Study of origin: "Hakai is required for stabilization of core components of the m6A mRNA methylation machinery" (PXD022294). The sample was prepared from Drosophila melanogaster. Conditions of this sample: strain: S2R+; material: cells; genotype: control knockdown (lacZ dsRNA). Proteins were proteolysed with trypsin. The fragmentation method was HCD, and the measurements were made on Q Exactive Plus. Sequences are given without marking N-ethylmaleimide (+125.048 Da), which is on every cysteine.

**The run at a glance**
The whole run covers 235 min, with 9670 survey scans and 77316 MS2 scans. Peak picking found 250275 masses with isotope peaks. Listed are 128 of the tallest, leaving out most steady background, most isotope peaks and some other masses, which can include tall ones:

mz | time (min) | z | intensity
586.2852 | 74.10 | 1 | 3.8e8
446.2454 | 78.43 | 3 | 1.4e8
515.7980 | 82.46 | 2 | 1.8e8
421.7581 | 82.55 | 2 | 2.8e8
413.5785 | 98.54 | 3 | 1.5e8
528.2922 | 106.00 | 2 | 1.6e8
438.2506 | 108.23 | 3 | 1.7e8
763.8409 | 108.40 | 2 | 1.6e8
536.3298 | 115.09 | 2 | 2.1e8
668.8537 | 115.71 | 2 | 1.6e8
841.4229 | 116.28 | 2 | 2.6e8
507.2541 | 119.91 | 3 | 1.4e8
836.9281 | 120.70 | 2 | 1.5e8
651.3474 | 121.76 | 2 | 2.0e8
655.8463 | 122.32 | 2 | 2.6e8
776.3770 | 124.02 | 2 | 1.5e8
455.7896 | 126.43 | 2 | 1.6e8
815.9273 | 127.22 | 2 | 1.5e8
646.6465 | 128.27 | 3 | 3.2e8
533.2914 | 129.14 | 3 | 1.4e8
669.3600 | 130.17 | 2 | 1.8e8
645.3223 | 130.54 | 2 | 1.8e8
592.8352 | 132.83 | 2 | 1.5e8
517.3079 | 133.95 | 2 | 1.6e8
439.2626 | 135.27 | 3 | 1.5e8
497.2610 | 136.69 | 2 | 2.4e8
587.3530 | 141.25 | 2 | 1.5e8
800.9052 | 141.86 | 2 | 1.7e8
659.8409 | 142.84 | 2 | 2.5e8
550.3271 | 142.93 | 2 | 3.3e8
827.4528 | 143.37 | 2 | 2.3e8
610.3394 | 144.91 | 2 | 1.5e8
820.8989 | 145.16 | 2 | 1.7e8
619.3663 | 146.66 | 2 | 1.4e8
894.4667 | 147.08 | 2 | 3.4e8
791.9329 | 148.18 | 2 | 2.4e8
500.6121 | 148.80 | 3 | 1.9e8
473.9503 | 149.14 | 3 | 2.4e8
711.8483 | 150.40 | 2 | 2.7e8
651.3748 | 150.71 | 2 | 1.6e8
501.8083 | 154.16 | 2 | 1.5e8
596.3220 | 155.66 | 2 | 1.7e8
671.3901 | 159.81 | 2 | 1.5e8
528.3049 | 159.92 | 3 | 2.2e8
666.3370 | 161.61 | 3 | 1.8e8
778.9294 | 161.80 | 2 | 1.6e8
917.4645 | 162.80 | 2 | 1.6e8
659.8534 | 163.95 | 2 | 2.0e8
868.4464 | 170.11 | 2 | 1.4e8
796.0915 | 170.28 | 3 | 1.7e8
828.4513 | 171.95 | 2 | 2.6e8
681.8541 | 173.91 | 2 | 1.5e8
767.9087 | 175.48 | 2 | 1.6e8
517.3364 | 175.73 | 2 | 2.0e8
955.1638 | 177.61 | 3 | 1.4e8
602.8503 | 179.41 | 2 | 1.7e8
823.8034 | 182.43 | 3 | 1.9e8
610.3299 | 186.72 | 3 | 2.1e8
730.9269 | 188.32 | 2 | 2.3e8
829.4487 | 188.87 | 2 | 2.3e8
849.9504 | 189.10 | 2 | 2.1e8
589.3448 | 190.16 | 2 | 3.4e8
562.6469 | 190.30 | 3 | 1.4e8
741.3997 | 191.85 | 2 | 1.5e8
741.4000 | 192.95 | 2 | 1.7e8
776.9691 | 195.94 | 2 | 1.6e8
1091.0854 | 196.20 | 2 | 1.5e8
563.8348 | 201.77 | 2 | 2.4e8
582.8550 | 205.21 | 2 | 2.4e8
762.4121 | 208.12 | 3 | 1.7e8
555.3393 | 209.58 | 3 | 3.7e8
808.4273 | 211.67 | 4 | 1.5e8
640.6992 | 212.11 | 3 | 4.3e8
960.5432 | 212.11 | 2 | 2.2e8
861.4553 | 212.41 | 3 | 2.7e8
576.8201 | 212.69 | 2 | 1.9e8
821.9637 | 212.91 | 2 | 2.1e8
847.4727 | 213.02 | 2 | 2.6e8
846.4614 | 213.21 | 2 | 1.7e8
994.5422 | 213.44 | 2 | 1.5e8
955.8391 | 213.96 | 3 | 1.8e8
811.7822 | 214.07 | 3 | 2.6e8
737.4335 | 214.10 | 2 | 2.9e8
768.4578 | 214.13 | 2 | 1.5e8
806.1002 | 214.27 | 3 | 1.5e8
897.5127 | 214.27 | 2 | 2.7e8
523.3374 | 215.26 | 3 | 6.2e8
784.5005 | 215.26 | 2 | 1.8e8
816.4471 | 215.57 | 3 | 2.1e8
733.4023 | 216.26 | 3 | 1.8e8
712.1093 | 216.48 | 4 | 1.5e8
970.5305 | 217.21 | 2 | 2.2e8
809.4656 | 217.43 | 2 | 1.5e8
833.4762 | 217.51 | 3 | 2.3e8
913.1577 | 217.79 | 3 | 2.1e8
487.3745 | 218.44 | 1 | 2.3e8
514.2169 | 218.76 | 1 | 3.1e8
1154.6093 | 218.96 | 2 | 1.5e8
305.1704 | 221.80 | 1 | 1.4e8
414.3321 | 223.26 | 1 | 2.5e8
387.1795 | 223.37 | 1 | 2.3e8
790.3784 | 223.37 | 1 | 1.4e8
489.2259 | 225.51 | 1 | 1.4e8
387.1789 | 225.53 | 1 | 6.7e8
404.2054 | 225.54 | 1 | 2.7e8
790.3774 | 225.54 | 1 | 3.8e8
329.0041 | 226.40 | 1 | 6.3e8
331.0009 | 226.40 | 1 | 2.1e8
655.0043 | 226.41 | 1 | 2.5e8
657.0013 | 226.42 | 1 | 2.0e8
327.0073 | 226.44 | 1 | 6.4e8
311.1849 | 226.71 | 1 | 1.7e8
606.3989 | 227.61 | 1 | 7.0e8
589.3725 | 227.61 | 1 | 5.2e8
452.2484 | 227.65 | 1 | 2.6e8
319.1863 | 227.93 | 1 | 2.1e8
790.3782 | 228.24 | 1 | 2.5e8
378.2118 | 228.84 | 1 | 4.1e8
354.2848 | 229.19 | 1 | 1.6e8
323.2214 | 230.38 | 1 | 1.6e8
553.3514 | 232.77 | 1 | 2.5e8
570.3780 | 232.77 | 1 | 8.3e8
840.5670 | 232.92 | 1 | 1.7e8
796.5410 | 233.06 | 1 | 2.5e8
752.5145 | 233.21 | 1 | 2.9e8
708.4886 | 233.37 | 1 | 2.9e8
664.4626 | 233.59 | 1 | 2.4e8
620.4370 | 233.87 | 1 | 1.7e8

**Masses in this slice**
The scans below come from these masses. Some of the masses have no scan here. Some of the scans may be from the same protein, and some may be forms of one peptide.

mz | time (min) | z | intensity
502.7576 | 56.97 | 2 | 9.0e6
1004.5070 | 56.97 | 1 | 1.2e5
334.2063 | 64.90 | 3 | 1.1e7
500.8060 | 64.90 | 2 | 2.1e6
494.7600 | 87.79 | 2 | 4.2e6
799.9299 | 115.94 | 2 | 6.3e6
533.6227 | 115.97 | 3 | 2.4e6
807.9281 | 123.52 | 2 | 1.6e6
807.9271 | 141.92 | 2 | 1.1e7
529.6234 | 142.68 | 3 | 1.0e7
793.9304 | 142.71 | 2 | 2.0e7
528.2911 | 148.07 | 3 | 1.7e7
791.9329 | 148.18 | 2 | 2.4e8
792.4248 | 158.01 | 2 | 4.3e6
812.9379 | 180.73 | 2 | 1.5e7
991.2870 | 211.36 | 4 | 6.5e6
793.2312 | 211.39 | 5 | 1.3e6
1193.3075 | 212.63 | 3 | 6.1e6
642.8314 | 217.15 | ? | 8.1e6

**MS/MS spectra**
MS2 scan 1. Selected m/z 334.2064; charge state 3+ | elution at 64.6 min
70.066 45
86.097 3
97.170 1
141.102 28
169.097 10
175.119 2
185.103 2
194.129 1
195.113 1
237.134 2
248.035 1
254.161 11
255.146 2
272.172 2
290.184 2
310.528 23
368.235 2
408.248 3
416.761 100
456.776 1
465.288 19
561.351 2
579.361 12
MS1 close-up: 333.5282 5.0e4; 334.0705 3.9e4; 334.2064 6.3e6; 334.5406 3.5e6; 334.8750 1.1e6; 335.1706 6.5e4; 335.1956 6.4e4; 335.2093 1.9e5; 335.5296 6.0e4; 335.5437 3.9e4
Fragment matches: y1 (175.12); y2 (272.17); y5 (579.36); y5²⁺ (290.18); y6²⁺ (368.24); y7²⁺ (416.76); y8²⁺ (465.29); y8³⁺ (310.53); b2 (169.10); y2-H2O (254.16); y2-NH3 (255.15); y7-NH3²⁺ (408.25); y8-NH3²⁺ (456.78); a2 (141.10); internal PP (195.11); internal PRPPL (561.35); imm P (70.07); imm L/I (86.10)
Suggested sequence: APPRPPLPR, very strong, 99%

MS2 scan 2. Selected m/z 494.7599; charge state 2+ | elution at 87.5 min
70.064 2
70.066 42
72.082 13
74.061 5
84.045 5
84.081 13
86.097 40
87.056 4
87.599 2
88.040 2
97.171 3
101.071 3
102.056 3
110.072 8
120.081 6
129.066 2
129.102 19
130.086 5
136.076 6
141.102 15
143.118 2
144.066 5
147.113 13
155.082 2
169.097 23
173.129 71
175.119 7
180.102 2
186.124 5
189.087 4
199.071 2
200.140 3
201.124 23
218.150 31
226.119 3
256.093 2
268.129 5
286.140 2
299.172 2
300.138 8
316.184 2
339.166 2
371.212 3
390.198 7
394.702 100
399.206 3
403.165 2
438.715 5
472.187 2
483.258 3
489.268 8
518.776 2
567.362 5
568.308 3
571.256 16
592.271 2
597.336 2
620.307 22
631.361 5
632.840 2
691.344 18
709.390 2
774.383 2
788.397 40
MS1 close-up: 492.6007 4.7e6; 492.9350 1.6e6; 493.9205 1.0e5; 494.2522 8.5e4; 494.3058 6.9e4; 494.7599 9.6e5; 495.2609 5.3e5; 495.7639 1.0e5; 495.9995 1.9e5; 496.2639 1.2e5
Fragment matches: y1 (147.11); y2 (218.15); y4 (390.20); y5 (489.27); y6 (620.31); y7 (691.34); y8 (788.40); y8²⁺ (394.70); b2 (201.12); y1-H2O (129.10); y1-NH3 (130.09); y2-H2O (200.14); a2 (173.13); internal PA-CO (141.10); internal PA (169.10); internal PAM (300.14); internal PAMV (399.21); internal MVGD (403.17); internal PAMVGD (571.26); imm P (70.07); imm V (72.08); imm K-NH3 (84.08); imm L/I (86.10); imm D (88.04)
Suggested sequence: SLPAMVGDAK, very strong, 99%

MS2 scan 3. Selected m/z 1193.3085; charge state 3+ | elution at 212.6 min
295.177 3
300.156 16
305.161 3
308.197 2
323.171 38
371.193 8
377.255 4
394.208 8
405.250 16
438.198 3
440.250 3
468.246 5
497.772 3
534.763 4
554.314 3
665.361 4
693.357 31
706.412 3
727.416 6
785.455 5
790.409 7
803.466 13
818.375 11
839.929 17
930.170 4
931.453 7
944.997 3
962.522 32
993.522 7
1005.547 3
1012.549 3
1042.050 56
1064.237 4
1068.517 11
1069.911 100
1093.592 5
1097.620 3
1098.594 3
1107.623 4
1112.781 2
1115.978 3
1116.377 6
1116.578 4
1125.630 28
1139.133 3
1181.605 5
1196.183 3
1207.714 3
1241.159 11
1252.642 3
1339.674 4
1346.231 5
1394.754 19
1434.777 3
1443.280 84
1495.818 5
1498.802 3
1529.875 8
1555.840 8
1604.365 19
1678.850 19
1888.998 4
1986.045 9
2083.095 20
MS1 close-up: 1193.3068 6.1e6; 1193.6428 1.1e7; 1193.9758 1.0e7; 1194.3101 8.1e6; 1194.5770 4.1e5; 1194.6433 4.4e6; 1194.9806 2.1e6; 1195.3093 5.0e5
Fragment matches: y7 (818.38); y8 (931.45); y9 (1068.52); y9²⁺ (534.76); y10 (1181.61); y11 (1252.64); y12 (1339.67); y15 (1678.85); y15²⁺ (839.93); y17 (1889.00); y17²⁺ (945.00); y18 (1986.05); y18²⁺ (993.52); y19 (2083.10); y19²⁺ (1042.05); y20²⁺ (1098.59); y23²⁺ (1241.16); y25²⁺ (1346.23); y26²⁺ (1394.75); y27²⁺ (1443.28); y29²⁺ (1555.84); y30²⁺ (1604.37); y31³⁺ (1093.59); b3 (300.16); b4 (371.19); b5 (468.25); b7 (693.36); b8 (790.41); b15 (1495.82); y27-NH3²⁺ (1434.78); y28-NH3²⁺ (1498.80); a5 (440.25); a7 (665.36); internal PPL (308.20); internal PPQ (323.17); internal APPQ (394.21); internal PPPL (405.25)
Suggested sequence: DAIAPPQPPPLPTSLPPPIPELSALHLSNQNAER, very strong, 99%

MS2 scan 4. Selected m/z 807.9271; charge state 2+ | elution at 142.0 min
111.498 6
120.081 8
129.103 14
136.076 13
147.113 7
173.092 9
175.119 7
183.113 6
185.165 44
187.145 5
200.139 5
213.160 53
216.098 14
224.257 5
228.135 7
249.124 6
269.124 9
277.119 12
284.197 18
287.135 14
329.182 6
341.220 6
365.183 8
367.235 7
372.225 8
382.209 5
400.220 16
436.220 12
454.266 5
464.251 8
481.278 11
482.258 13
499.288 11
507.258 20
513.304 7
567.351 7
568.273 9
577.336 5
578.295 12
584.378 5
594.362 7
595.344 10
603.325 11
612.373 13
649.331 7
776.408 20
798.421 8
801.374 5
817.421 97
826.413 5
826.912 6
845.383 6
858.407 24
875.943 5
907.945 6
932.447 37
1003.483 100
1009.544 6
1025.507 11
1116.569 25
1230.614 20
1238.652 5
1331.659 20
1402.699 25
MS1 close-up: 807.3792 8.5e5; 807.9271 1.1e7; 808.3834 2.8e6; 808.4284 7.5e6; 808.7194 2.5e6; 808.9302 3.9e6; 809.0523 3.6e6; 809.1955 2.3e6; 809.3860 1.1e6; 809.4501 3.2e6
Fragment matches: y1 (147.11); y2 (365.18); y3 (436.22); y4 (507.26); y5 (578.30); y6 (649.33); y8 (817.42); y9 (932.45); y10 (1003.48); y11 (1116.57); y12 (1230.61); y13 (1331.66); y14 (1402.70); b2 (213.16); b3 (284.20); b5 (499.29); b6 (612.37); y1-H2O (129.10); b4-H2O (367.24); b5-H2O (481.28); b5-NH3 (482.26); b6-H2O (594.36); b6-NH3 (595.34); a2 (185.17); a6 (584.38); internal AT (173.09); internal NI-CO (200.14); internal TN (216.10); internal NI (228.14); internal ATN-H2O (269.12); internal ATN (287.14); internal TNI (329.18); internal PAAAA (382.21); internal ATNI (400.22)
Suggested sequence: LVATNIADPAAAAAW(diox)K, strong, 90%

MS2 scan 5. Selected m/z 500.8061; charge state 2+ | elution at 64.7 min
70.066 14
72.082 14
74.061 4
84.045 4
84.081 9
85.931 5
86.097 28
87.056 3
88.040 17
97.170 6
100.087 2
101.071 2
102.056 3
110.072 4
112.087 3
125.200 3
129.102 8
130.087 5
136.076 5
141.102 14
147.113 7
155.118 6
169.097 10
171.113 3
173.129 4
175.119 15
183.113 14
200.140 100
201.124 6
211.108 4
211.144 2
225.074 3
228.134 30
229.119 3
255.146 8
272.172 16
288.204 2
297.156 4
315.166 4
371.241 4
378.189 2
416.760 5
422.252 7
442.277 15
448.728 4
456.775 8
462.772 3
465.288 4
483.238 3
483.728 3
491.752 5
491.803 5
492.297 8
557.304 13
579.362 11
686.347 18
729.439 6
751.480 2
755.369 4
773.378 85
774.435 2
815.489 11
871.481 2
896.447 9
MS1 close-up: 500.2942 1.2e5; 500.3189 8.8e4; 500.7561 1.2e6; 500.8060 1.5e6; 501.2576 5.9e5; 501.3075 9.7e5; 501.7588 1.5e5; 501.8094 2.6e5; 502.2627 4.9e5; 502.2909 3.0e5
Same neutral mass as scan 1, at another charge and at about the same time. Recurring here: scan 1's b2, y1, y2, y5, y7²⁺ and y8²⁺.
Fragment matches: y1 (175.12); y2 (272.17); y5 (579.36); y7²⁺ (416.76); y8²⁺ (465.29); b2 (169.10); b4 (422.25); b7 (729.44); y2-NH3 (255.15); y7-NH3 (815.49); y8-NH3²⁺ (456.78); a2 (141.10); p-H2O²⁺ (491.80); p-NH3²⁺ (492.30); imm P (70.07); imm L/I (86.10); imm R-NH3 (112.09)
Suggested sequence: APPRPPLPR, very strong, 99%
Probably mixed in: NLSEDAVPR/2 at m/z 500.76, with b2 (228.13); b3 (315.17); y3 (371.24); y4 (442.28); y5 (557.30); y6 (686.35); y7 (773.38)

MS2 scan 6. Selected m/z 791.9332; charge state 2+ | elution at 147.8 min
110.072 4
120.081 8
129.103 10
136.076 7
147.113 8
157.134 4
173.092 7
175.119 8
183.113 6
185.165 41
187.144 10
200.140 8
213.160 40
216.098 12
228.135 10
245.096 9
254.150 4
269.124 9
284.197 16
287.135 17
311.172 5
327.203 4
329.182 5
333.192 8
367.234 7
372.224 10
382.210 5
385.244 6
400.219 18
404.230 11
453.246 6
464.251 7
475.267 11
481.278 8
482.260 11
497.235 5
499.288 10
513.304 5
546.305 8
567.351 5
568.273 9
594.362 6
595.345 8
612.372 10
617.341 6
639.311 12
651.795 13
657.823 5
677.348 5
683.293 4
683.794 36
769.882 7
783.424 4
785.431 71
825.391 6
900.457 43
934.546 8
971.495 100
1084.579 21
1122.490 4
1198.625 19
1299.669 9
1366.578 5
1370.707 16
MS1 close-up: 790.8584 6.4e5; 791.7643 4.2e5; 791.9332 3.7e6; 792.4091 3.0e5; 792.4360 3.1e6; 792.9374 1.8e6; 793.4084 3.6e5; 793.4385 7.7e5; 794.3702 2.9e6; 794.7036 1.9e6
Against scan 4, this peptide measures about 31.99 Da lighter. Recurring here: that scan's b2, b3, b5, b6 and y1. Shifted by that mass: scan 4's y2 to 333.19, y3 to 404.23, y4 to 475.27, y5 to 546.31, y6 to 617.34.
Fragment matches: y1 (147.11); y2 (333.19); y3 (404.23); y4 (475.27); y5 (546.31); y6 (617.34); y8 (785.43); y9 (900.46); y10 (971.50); y11 (1084.58); y12 (1198.63); y13 (1299.67); y14 (1370.71); b2 (213.16); b3 (284.20); b4 (385.24); b5 (499.29); b6 (612.37); y1-H2O (129.10); y14-NH3²⁺ (677.35); b4-H2O (367.23); b5-H2O (481.28); b5-NH3 (482.26); b6-H2O (594.36); b6-NH3 (595.35); a2 (185.17); p-NH3²⁺ (783.42); internal AT (173.09); internal NI-CO (200.14); internal TN (216.10); internal NI (228.14); internal ATN-H2O (269.12); internal ATN (287.14); internal PAAA (311.17); internal TNI (329.18); internal PAAAA (382.21); internal ATNI (400.22); internal PAAAAA (453.25)
Suggested sequence: LVATNIADPAAAAAWK, very strong, 99%

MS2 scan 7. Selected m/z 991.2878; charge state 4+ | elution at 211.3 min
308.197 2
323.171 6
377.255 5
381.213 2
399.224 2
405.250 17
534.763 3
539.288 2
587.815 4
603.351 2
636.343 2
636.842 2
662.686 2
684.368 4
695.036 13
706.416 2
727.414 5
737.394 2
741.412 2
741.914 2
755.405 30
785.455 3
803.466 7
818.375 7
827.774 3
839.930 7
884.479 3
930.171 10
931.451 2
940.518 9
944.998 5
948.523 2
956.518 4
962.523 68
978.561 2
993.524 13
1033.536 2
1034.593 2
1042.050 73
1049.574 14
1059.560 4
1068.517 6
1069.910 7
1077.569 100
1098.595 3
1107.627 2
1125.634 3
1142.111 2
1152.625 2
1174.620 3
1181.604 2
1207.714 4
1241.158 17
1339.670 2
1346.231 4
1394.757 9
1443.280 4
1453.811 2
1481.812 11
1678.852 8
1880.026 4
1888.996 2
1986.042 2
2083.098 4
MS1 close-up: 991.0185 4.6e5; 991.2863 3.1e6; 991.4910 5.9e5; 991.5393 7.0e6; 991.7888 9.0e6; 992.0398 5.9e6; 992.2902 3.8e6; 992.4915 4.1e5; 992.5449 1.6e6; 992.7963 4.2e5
Relative to scan 3, this peptide measures about 384.22 Da heavier. The peaks in common include that scan's y18²⁺, y19, y19²⁺, y20²⁺, y23²⁺, y25²⁺, y26²⁺ and y27²⁺. Shifted by that mass: scan 3's b3 to 684.37 (b6 here), b4 to 755.41 (b7 here), b7 to 1077.57 (b10 here), b8 to 1174.62 (b11 here), b15 to 1880.03 (b18 here).
Fragment matches: y7 (818.38); y9 (1068.52); y9²⁺ (534.76); y10 (1181.60); y12 (1339.67); y15 (1678.85); y15²⁺ (839.93); y17 (1889.00); y17²⁺ (945.00); y18 (1986.04); y18²⁺ (993.52); y18³⁺ (662.69); y19 (2083.10); y19²⁺ (1042.05); y19³⁺ (695.04); y20²⁺ (1098.60); y21²⁺ (1142.11); y23²⁺ (1241.16); y23³⁺ (827.77); y25²⁺ (1346.23); y26²⁺ (1394.76); y26³⁺ (930.17); y27²⁺ (1443.28); y27³⁺ (962.52); y30³⁺ (1069.91); b6 (684.37); b7 (755.41); b10 (1077.57); b10²⁺ (539.29); b11 (1174.62); b11²⁺ (587.82); b12²⁺ (636.34); b14 (1481.81); b14²⁺ (741.41); b18 (1880.03); b18²⁺ (940.52); y19-NH3²⁺ (1033.54); b7-H2O (737.39); b10-H2O (1059.56); a7 (727.41); a10 (1049.57); a14 (1453.81); internal PPL (308.20); internal PPQ (323.17); internal LPTS (399.22); internal PPPL (405.25); internal PPPLPT (603.35); b12²⁺+i (636.84); b14²⁺+i (741.91)
Suggested sequence: EVRDAIAPPQPPPLPTSLPPPIPELSALHLSNQNAER, strong, 90%

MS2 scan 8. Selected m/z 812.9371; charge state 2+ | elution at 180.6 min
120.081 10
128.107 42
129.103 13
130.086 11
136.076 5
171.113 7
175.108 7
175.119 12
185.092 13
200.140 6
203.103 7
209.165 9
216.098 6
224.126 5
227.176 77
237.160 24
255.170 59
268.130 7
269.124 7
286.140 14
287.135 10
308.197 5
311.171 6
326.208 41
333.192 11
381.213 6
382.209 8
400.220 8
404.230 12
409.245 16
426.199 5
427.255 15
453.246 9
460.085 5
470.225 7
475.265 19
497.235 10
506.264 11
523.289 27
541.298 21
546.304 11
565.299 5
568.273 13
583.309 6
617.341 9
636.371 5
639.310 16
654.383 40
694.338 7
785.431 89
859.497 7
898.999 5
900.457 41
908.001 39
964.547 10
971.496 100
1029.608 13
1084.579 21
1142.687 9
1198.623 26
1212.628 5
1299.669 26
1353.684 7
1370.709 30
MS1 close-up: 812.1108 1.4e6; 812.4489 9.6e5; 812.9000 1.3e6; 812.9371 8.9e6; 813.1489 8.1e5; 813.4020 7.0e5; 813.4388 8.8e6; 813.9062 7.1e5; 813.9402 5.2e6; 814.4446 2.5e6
Against scan 6, the neutral mass is about 42.01 Da heavier. The peaks in common include scan 6's y6, y8, y9, y10, y11, y12, y13 and y14. Moved by the same mass: scan 6's b2 to 255.17, b3 to 326.21, b4 to 427.26, b5 to 541.30, b6 to 654.38.
Fragment matches: y2 (333.19); y3 (404.23); y4 (475.27); y5 (546.30); y6 (617.34); y8 (785.43); y9 (900.46); y10 (971.50); y11 (1084.58); y12 (1198.62); y13 (1299.67); y14 (1370.71); b2 (255.17); b3 (326.21); b4 (427.26); b5 (541.30); b6 (654.38); y1-H2O (129.10); y1-NH3 (130.09); y14-NH3 (1353.68); b2-H2O (237.16); b3-H2O (308.20); b4-H2O (409.25); b5-H2O (523.29); b6-H2O (636.37); a1 (128.11); a2 (227.18); internal VA (171.11); internal TN (216.10); internal ATN-H2O (269.12); internal ATN (287.14); internal PAAA (311.17); internal PAAAA (382.21); internal ATNI (400.22); internal PAAAAA (453.25)
Suggested sequence: (ac)-LVATNIADPAAAAAWK, moderate, 80%; anything else, very weak, 20%

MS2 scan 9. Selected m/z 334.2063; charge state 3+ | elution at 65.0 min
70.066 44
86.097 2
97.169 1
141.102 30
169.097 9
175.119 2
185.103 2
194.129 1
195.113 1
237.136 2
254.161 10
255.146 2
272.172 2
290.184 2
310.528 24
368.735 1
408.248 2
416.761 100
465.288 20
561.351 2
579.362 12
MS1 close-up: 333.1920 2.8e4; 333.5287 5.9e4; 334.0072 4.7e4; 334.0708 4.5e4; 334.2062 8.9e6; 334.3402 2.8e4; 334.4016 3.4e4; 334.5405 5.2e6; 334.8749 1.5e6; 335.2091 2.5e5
Same precursor as scan 1 and at about the same time. The peaks in common include that scan's b2, y1, y2, y5, y5²⁺, y7²⁺, y8²⁺ and y8³⁺.
Fragment matches: y1 (175.12); y2 (272.17); y5 (579.36); y5²⁺ (290.18); y7²⁺ (416.76); y8²⁺ (465.29); y8³⁺ (310.53); b2 (169.10); y2-H2O (254.16); y2-NH3 (255.15); y7-NH3²⁺ (408.25); a2 (141.10); internal PP (195.11); internal PRPPL (561.35); imm P (70.07); imm L/I (86.10)
Suggested sequence: APPRPPLPR, very strong, 99%

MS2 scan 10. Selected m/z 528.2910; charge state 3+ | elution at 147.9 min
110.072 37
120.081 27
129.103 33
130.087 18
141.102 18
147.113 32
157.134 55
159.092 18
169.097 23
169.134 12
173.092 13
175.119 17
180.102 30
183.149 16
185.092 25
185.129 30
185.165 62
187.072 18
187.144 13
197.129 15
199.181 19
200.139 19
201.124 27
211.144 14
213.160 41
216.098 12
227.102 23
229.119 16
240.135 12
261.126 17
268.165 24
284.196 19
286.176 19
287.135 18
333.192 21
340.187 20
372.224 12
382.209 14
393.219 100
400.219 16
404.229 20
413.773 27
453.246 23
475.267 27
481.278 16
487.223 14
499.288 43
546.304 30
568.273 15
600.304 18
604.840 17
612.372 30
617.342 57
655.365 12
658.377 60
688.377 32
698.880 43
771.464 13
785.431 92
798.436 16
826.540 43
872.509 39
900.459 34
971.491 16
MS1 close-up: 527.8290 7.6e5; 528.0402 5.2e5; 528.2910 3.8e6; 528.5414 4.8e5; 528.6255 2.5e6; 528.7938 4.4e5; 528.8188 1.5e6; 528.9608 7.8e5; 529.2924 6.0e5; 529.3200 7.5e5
Same neutral mass as scan 6, at another charge and at about the same time. Recurring here: that scan's y2, y3, y4, y5, y6, y8, y9 and y10.
Fragment matches: y1 (147.11); y2 (333.19); y3 (404.23); y4 (475.27); y5 (546.30); y6 (617.34); y7 (688.38); y8 (785.43); y8²⁺ (393.22); y9 (900.46); y10 (971.49); b2 (213.16); b3 (284.20); b5 (499.29); b6 (612.37); b8 (798.44); y1-H2O (129.10); y1-NH3 (130.09); b5-H2O (481.28); a2 (185.17); internal PA-CO (141.10); internal IA-CO (157.13); internal PA (169.10); internal AT (173.09); internal IA (185.13); internal AD (187.07); internal TN (216.10); internal PAA (240.14); internal ATN (287.14); internal PAAAA (382.21); internal ATNI (400.22); internal PAAAAA (453.25); imm W (159.09)
Suggested sequence: LVATNIADPAAAAAWK, very strong, 99%

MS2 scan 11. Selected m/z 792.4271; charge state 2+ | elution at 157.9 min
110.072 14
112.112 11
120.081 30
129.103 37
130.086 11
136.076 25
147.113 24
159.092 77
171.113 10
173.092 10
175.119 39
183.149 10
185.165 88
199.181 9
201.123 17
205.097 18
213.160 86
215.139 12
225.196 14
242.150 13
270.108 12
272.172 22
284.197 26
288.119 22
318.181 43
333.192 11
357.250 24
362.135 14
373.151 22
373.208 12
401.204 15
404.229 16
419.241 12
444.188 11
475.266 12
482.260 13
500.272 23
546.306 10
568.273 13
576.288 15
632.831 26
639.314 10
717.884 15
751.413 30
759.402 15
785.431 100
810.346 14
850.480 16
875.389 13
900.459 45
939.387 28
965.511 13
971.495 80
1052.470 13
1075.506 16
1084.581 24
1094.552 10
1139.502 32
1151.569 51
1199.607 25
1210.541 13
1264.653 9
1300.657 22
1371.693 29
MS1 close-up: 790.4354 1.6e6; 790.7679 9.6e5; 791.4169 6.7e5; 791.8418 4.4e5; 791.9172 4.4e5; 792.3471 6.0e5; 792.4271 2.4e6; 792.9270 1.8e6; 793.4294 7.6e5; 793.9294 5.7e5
Against scan 6, this peptide measures about 0.99 Da heavier. Shared peaks include scan 6's y2, y3, y4, y5, y8, y9, y10 and y11. Shifted by that mass: that scan's b5 to 500.27, y12 to 1199.61, y13 to 1300.66, y14 to 1371.69.
Fragment matches: y1 (147.11); y2 (333.19); y3 (404.23); y4 (475.27); y5 (546.31); y8 (785.43); y9 (900.46); y10 (971.50); y11 (1084.58); y12 (1199.61); y13 (1300.66); y14 (1371.69); b2 (213.16); b3 (284.20); b5 (500.27); y1-H2O (129.10); y1-NH3 (130.09); b5-H2O (482.26); a2 (185.17); internal VA (171.11); internal AT (173.09); internal ATN(deam)-H2O (270.11); internal ATN(deam) (288.12); internal ATN(deam)I (401.20); imm W (159.09)
Suggested sequence: LVATN(deam)IADPAAAAAWK, very strong, 99%

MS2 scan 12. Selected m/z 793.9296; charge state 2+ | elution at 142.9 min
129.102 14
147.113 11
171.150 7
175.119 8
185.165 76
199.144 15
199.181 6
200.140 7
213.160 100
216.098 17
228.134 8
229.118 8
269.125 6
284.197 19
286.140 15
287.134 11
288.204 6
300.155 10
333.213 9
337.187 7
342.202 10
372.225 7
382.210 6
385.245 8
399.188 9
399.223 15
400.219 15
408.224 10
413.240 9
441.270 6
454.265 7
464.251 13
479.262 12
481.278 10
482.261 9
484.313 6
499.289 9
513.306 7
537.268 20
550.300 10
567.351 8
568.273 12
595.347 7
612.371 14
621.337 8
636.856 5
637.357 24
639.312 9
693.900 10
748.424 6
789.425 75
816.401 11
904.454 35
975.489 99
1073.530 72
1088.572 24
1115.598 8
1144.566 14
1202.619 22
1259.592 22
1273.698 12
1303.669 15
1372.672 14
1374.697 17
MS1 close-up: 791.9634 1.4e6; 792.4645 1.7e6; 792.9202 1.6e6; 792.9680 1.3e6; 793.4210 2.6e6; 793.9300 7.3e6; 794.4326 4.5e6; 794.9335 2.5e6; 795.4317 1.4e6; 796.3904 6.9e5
Relative to scan 6, the neutral mass is about 3.99 Da heavier. The peaks in common include scan 6's b2, b3, b4, b5, b6 and y1. Moved by the same mass: that scan's y2 to 337.19, y3 to 408.22, y4 to 479.26, y5 to 550.30, y6 to 621.34.
Fragment matches: y1 (147.11); y2 (337.19); y3 (408.22); y4 (479.26); y5 (550.30); y6 (621.34); y8 (789.43); y9 (904.45); y10 (975.49); y11 (1088.57); y12 (1202.62); y13 (1303.67); y14 (1374.70); b2 (213.16); b3 (284.20); b4 (385.25); b5 (499.29); b6 (612.37); y1-H2O (129.10); b5-H2O (481.28); b5-NH3 (482.26); b6-NH3 (595.35); a2 (185.17); internal NI-CO (200.14); internal TN (216.10); internal NI (228.13); internal ATN-H2O (269.13); internal ATN (287.13); internal IAD (300.16); internal PAAAA (382.21); internal ATNI (400.22)
Suggested sequence: LVATNIADPAAAAAW(kyn)K, strong, 90%

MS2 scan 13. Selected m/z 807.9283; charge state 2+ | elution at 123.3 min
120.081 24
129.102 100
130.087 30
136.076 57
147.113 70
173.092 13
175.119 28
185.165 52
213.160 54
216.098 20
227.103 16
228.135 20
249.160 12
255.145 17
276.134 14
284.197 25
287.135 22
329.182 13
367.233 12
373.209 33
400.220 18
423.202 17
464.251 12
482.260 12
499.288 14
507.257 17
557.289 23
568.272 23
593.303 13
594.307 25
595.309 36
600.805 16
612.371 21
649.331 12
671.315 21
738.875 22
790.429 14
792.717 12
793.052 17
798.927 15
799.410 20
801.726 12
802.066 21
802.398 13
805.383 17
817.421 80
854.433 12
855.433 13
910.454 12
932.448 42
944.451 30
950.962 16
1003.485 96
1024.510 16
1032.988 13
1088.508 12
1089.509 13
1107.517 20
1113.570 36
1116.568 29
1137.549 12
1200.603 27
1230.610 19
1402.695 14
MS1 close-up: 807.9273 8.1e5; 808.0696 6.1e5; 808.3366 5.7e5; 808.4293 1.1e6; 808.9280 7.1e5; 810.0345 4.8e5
The same precursor as scan 4, but 19 min earlier. Shared peaks include scan 4's y4, y6, y8, y9, y10, y11, y12 and y14.
Fragment matches: y1 (147.11); y4 (507.26); y6 (649.33); y8 (817.42); y9 (932.45); y10 (1003.49); y11 (1116.57); y12 (1230.61); y14 (1402.70); b2 (213.16); b3 (284.20); b5 (499.29); b6 (612.37); y1-H2O (129.10); y1-NH3 (130.09); b4-H2O (367.23); b5-NH3 (482.26); a2 (185.17); p-H2O²⁺ (798.93); p-NH3²⁺ (799.41); internal ATN (287.14); internal TNI (329.18); internal ATNI (400.22)
Suggested sequence: LVATNIADPAAAAAW(diox)K, strong, 85%; anything else, very weak, 15%

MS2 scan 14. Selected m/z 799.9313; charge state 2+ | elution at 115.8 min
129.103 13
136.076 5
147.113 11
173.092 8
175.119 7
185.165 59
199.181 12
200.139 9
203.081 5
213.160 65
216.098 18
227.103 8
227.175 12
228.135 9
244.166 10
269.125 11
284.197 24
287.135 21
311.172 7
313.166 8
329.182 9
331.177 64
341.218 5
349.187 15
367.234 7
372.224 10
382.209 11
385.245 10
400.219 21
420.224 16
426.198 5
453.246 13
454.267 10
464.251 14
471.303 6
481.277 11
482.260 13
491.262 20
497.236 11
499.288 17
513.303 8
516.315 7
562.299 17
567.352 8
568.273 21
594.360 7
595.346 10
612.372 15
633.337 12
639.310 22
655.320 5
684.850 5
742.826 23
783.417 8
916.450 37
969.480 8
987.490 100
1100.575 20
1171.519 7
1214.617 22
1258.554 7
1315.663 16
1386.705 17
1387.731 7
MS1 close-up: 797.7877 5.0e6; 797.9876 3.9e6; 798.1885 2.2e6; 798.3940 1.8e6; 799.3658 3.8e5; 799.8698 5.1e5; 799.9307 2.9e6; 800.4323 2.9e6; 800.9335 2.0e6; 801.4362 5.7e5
Against scan 6, this peptide measures about 16.00 Da heavier. Recurring here: that scan's b2, b3, b4, b5, b6 and y1. Moved by the same mass: that scan's y2 to 349.19, y3 to 420.22, y4 to 491.26, y5 to 562.30, y6 to 633.34.
Fragment matches: y1 (147.11); y2 (349.19); y3 (420.22); y4 (491.26); y5 (562.30); y6 (633.34); y9 (916.45); y10 (987.49); y11 (1100.58); y12 (1214.62); y13 (1315.66); y14 (1386.71); b2 (213.16); b3 (284.20); b4 (385.25); b5 (499.29); b6 (612.37); y1-H2O (129.10); y2-H2O (331.18); y10-H2O (969.48); y14-H2O²⁺ (684.85); b4-H2O (367.23); b5-H2O (481.28); b5-NH3 (482.26); b6-H2O (594.36); b6-NH3 (595.35); a2 (185.17); internal AT (173.09); internal NI-CO (200.14); internal TN (216.10); internal NI (228.14); internal ATN-H2O (269.13); internal ATN (287.14); internal PAAA (311.17); internal TNI (329.18); internal PAAAA (382.21); internal ATNI (400.22); internal PAAAAA (453.25)
Suggested sequence: LVATNIADPAAAAAW(ox)K, strong, 90%

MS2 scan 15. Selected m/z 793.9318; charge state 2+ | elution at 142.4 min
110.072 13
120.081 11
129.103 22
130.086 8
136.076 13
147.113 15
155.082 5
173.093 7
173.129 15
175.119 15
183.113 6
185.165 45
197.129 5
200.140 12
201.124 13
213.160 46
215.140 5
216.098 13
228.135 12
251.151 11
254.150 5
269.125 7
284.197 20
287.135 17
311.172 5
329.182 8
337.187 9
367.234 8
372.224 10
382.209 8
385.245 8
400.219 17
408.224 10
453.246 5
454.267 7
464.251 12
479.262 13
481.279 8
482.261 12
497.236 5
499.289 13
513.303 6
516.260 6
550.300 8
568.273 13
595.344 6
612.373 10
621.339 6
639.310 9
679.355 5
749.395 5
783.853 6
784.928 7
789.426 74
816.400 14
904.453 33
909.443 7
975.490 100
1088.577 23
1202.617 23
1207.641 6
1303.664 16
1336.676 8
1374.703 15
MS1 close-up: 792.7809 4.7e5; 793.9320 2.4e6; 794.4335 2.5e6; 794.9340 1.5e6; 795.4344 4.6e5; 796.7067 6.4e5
The same precursor as scan 12 and at about the same time. The peaks in common include scan 12's y6, y8, y9, y10, y11, y12, y13 and y14.
Fragment matches: y1 (147.11); y2 (337.19); y3 (408.22); y4 (479.26); y5 (550.30); y6 (621.34); y8 (789.43); y9 (904.45); y10 (975.49); y11 (1088.58); y12 (1202.62); y13 (1303.66); y14 (1374.70); b2 (213.16); b3 (284.20); b4 (385.25); b5 (499.29); b6 (612.37); y1-H2O (129.10); y1-NH3 (130.09); b4-H2O (367.23); b5-H2O (481.28); b5-NH3 (482.26); b6-NH3 (595.34); a2 (185.17); p-H2O²⁺ (784.93); internal AT-H2O (155.08); internal AT (173.09); internal NI-CO (200.14); internal TN (216.10); internal NI (228.14); internal ATN-H2O (269.13); internal ATN (287.14); internal PAAA (311.17); internal TNI (329.18); internal PAAAA (382.21); internal ATNI (400.22); internal PAAAAA (453.25)
Suggested sequence: LVATNIADPAAAAAW(kyn)K, strong, 90%

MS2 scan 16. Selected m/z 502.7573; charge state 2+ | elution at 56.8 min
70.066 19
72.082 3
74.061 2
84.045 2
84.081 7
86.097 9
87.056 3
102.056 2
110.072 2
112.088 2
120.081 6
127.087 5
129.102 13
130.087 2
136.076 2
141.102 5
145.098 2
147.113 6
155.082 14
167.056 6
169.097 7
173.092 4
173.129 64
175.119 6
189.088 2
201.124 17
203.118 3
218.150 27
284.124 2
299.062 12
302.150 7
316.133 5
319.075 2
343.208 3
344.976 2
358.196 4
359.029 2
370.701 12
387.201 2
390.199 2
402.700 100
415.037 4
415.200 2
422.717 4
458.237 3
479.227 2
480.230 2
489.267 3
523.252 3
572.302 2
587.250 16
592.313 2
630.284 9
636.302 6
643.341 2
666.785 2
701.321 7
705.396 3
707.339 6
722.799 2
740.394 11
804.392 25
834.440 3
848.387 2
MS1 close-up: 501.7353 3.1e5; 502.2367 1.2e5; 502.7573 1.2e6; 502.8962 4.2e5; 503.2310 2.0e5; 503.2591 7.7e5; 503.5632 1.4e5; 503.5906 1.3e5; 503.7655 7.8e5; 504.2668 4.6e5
Against scan 2, the neutral mass is about 15.99 Da heavier. Recurring here: scan 2's b2, y1, y2, y4 and y5. Moved by the same mass, divided by the ion's charge: that scan's y6 to 636.30, y7 to 707.34, y8 to 804.39, y8²⁺ to 402.70.
Fragment matches: y1 (147.11); y2 (218.15); y4 (390.20); y5 (489.27); y6 (636.30); y7 (707.34); y8 (804.39); y8²⁺ (402.70); b2 (201.12); y1-H2O (129.10); y1-NH3 (130.09); y6-CH4SO (572.30); y7-CH4SO (643.34); y8-CH4SO (740.39); y8-CH4SO²⁺ (370.70); a2 (173.13); internal PA-CO (141.10); internal PA (169.10); internal PAM(ox) (316.13); internal PAM(ox)V (415.20); internal PAM(ox)VGD (587.25); imm P (70.07); imm V (72.08); imm K-NH3 (84.08); imm L/I (86.10)
Suggested sequence: SLPAM(ox)VGDAK, very strong, 99%

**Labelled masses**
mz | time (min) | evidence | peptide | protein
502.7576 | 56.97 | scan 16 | SLPAM(ox)VGDAK | Vinc
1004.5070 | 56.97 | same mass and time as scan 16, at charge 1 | SLPAM(ox)VGDAK | Vinc
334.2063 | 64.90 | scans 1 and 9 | APPRPPLPR | Vinc
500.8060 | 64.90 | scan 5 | APPRPPLPR | Vinc
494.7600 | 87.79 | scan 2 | SLPAMVGDAK | Vinc
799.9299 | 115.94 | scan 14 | LVATNIADPAAAAAW(ox)K | Vinc
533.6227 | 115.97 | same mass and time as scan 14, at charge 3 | LVATNIADPAAAAAW(ox)K | Vinc
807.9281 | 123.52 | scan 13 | LVATNIADPAAAAAW(diox)K | Vinc
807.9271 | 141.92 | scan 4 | LVATNIADPAAAAAW(diox)K | Vinc
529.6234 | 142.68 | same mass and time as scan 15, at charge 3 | LVATNIADPAAAAAW(kyn)K | Vinc
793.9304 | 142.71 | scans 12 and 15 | LVATNIADPAAAAAW(kyn)K | Vinc
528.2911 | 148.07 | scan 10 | LVATNIADPAAAAAWK | Vinc
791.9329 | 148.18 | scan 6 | LVATNIADPAAAAAWK | Vinc
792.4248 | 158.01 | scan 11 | LVATN(deam)IADPAAAAAWK | Vinc
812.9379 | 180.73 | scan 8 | (ac)-LVATNIADPAAAAAWK (uncertain) | Vinc, if the peptide is right
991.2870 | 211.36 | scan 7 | EVRDAIAPPQPPPLPTSLPPPIPELSALHLSNQNAER | Vinc
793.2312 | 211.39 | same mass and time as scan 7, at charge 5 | EVRDAIAPPQPPPLPTSLPPPIPELSALHLSNQNAER | Vinc
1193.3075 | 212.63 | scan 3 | DAIAPPQPPPLPTSLPPPIPELSALHLSNQNAER | Vinc
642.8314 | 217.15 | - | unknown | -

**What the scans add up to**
- Scans 1, 2, 3, 4, 5, 6, 7, 9, 10, 11, 12, 13, 14, 15 and 16: 5 peptides of Vinculin (Vinc, O46037). These scans cover residues 679-704 and 716-761 of its 961 residues. Scan 8 may belong here too.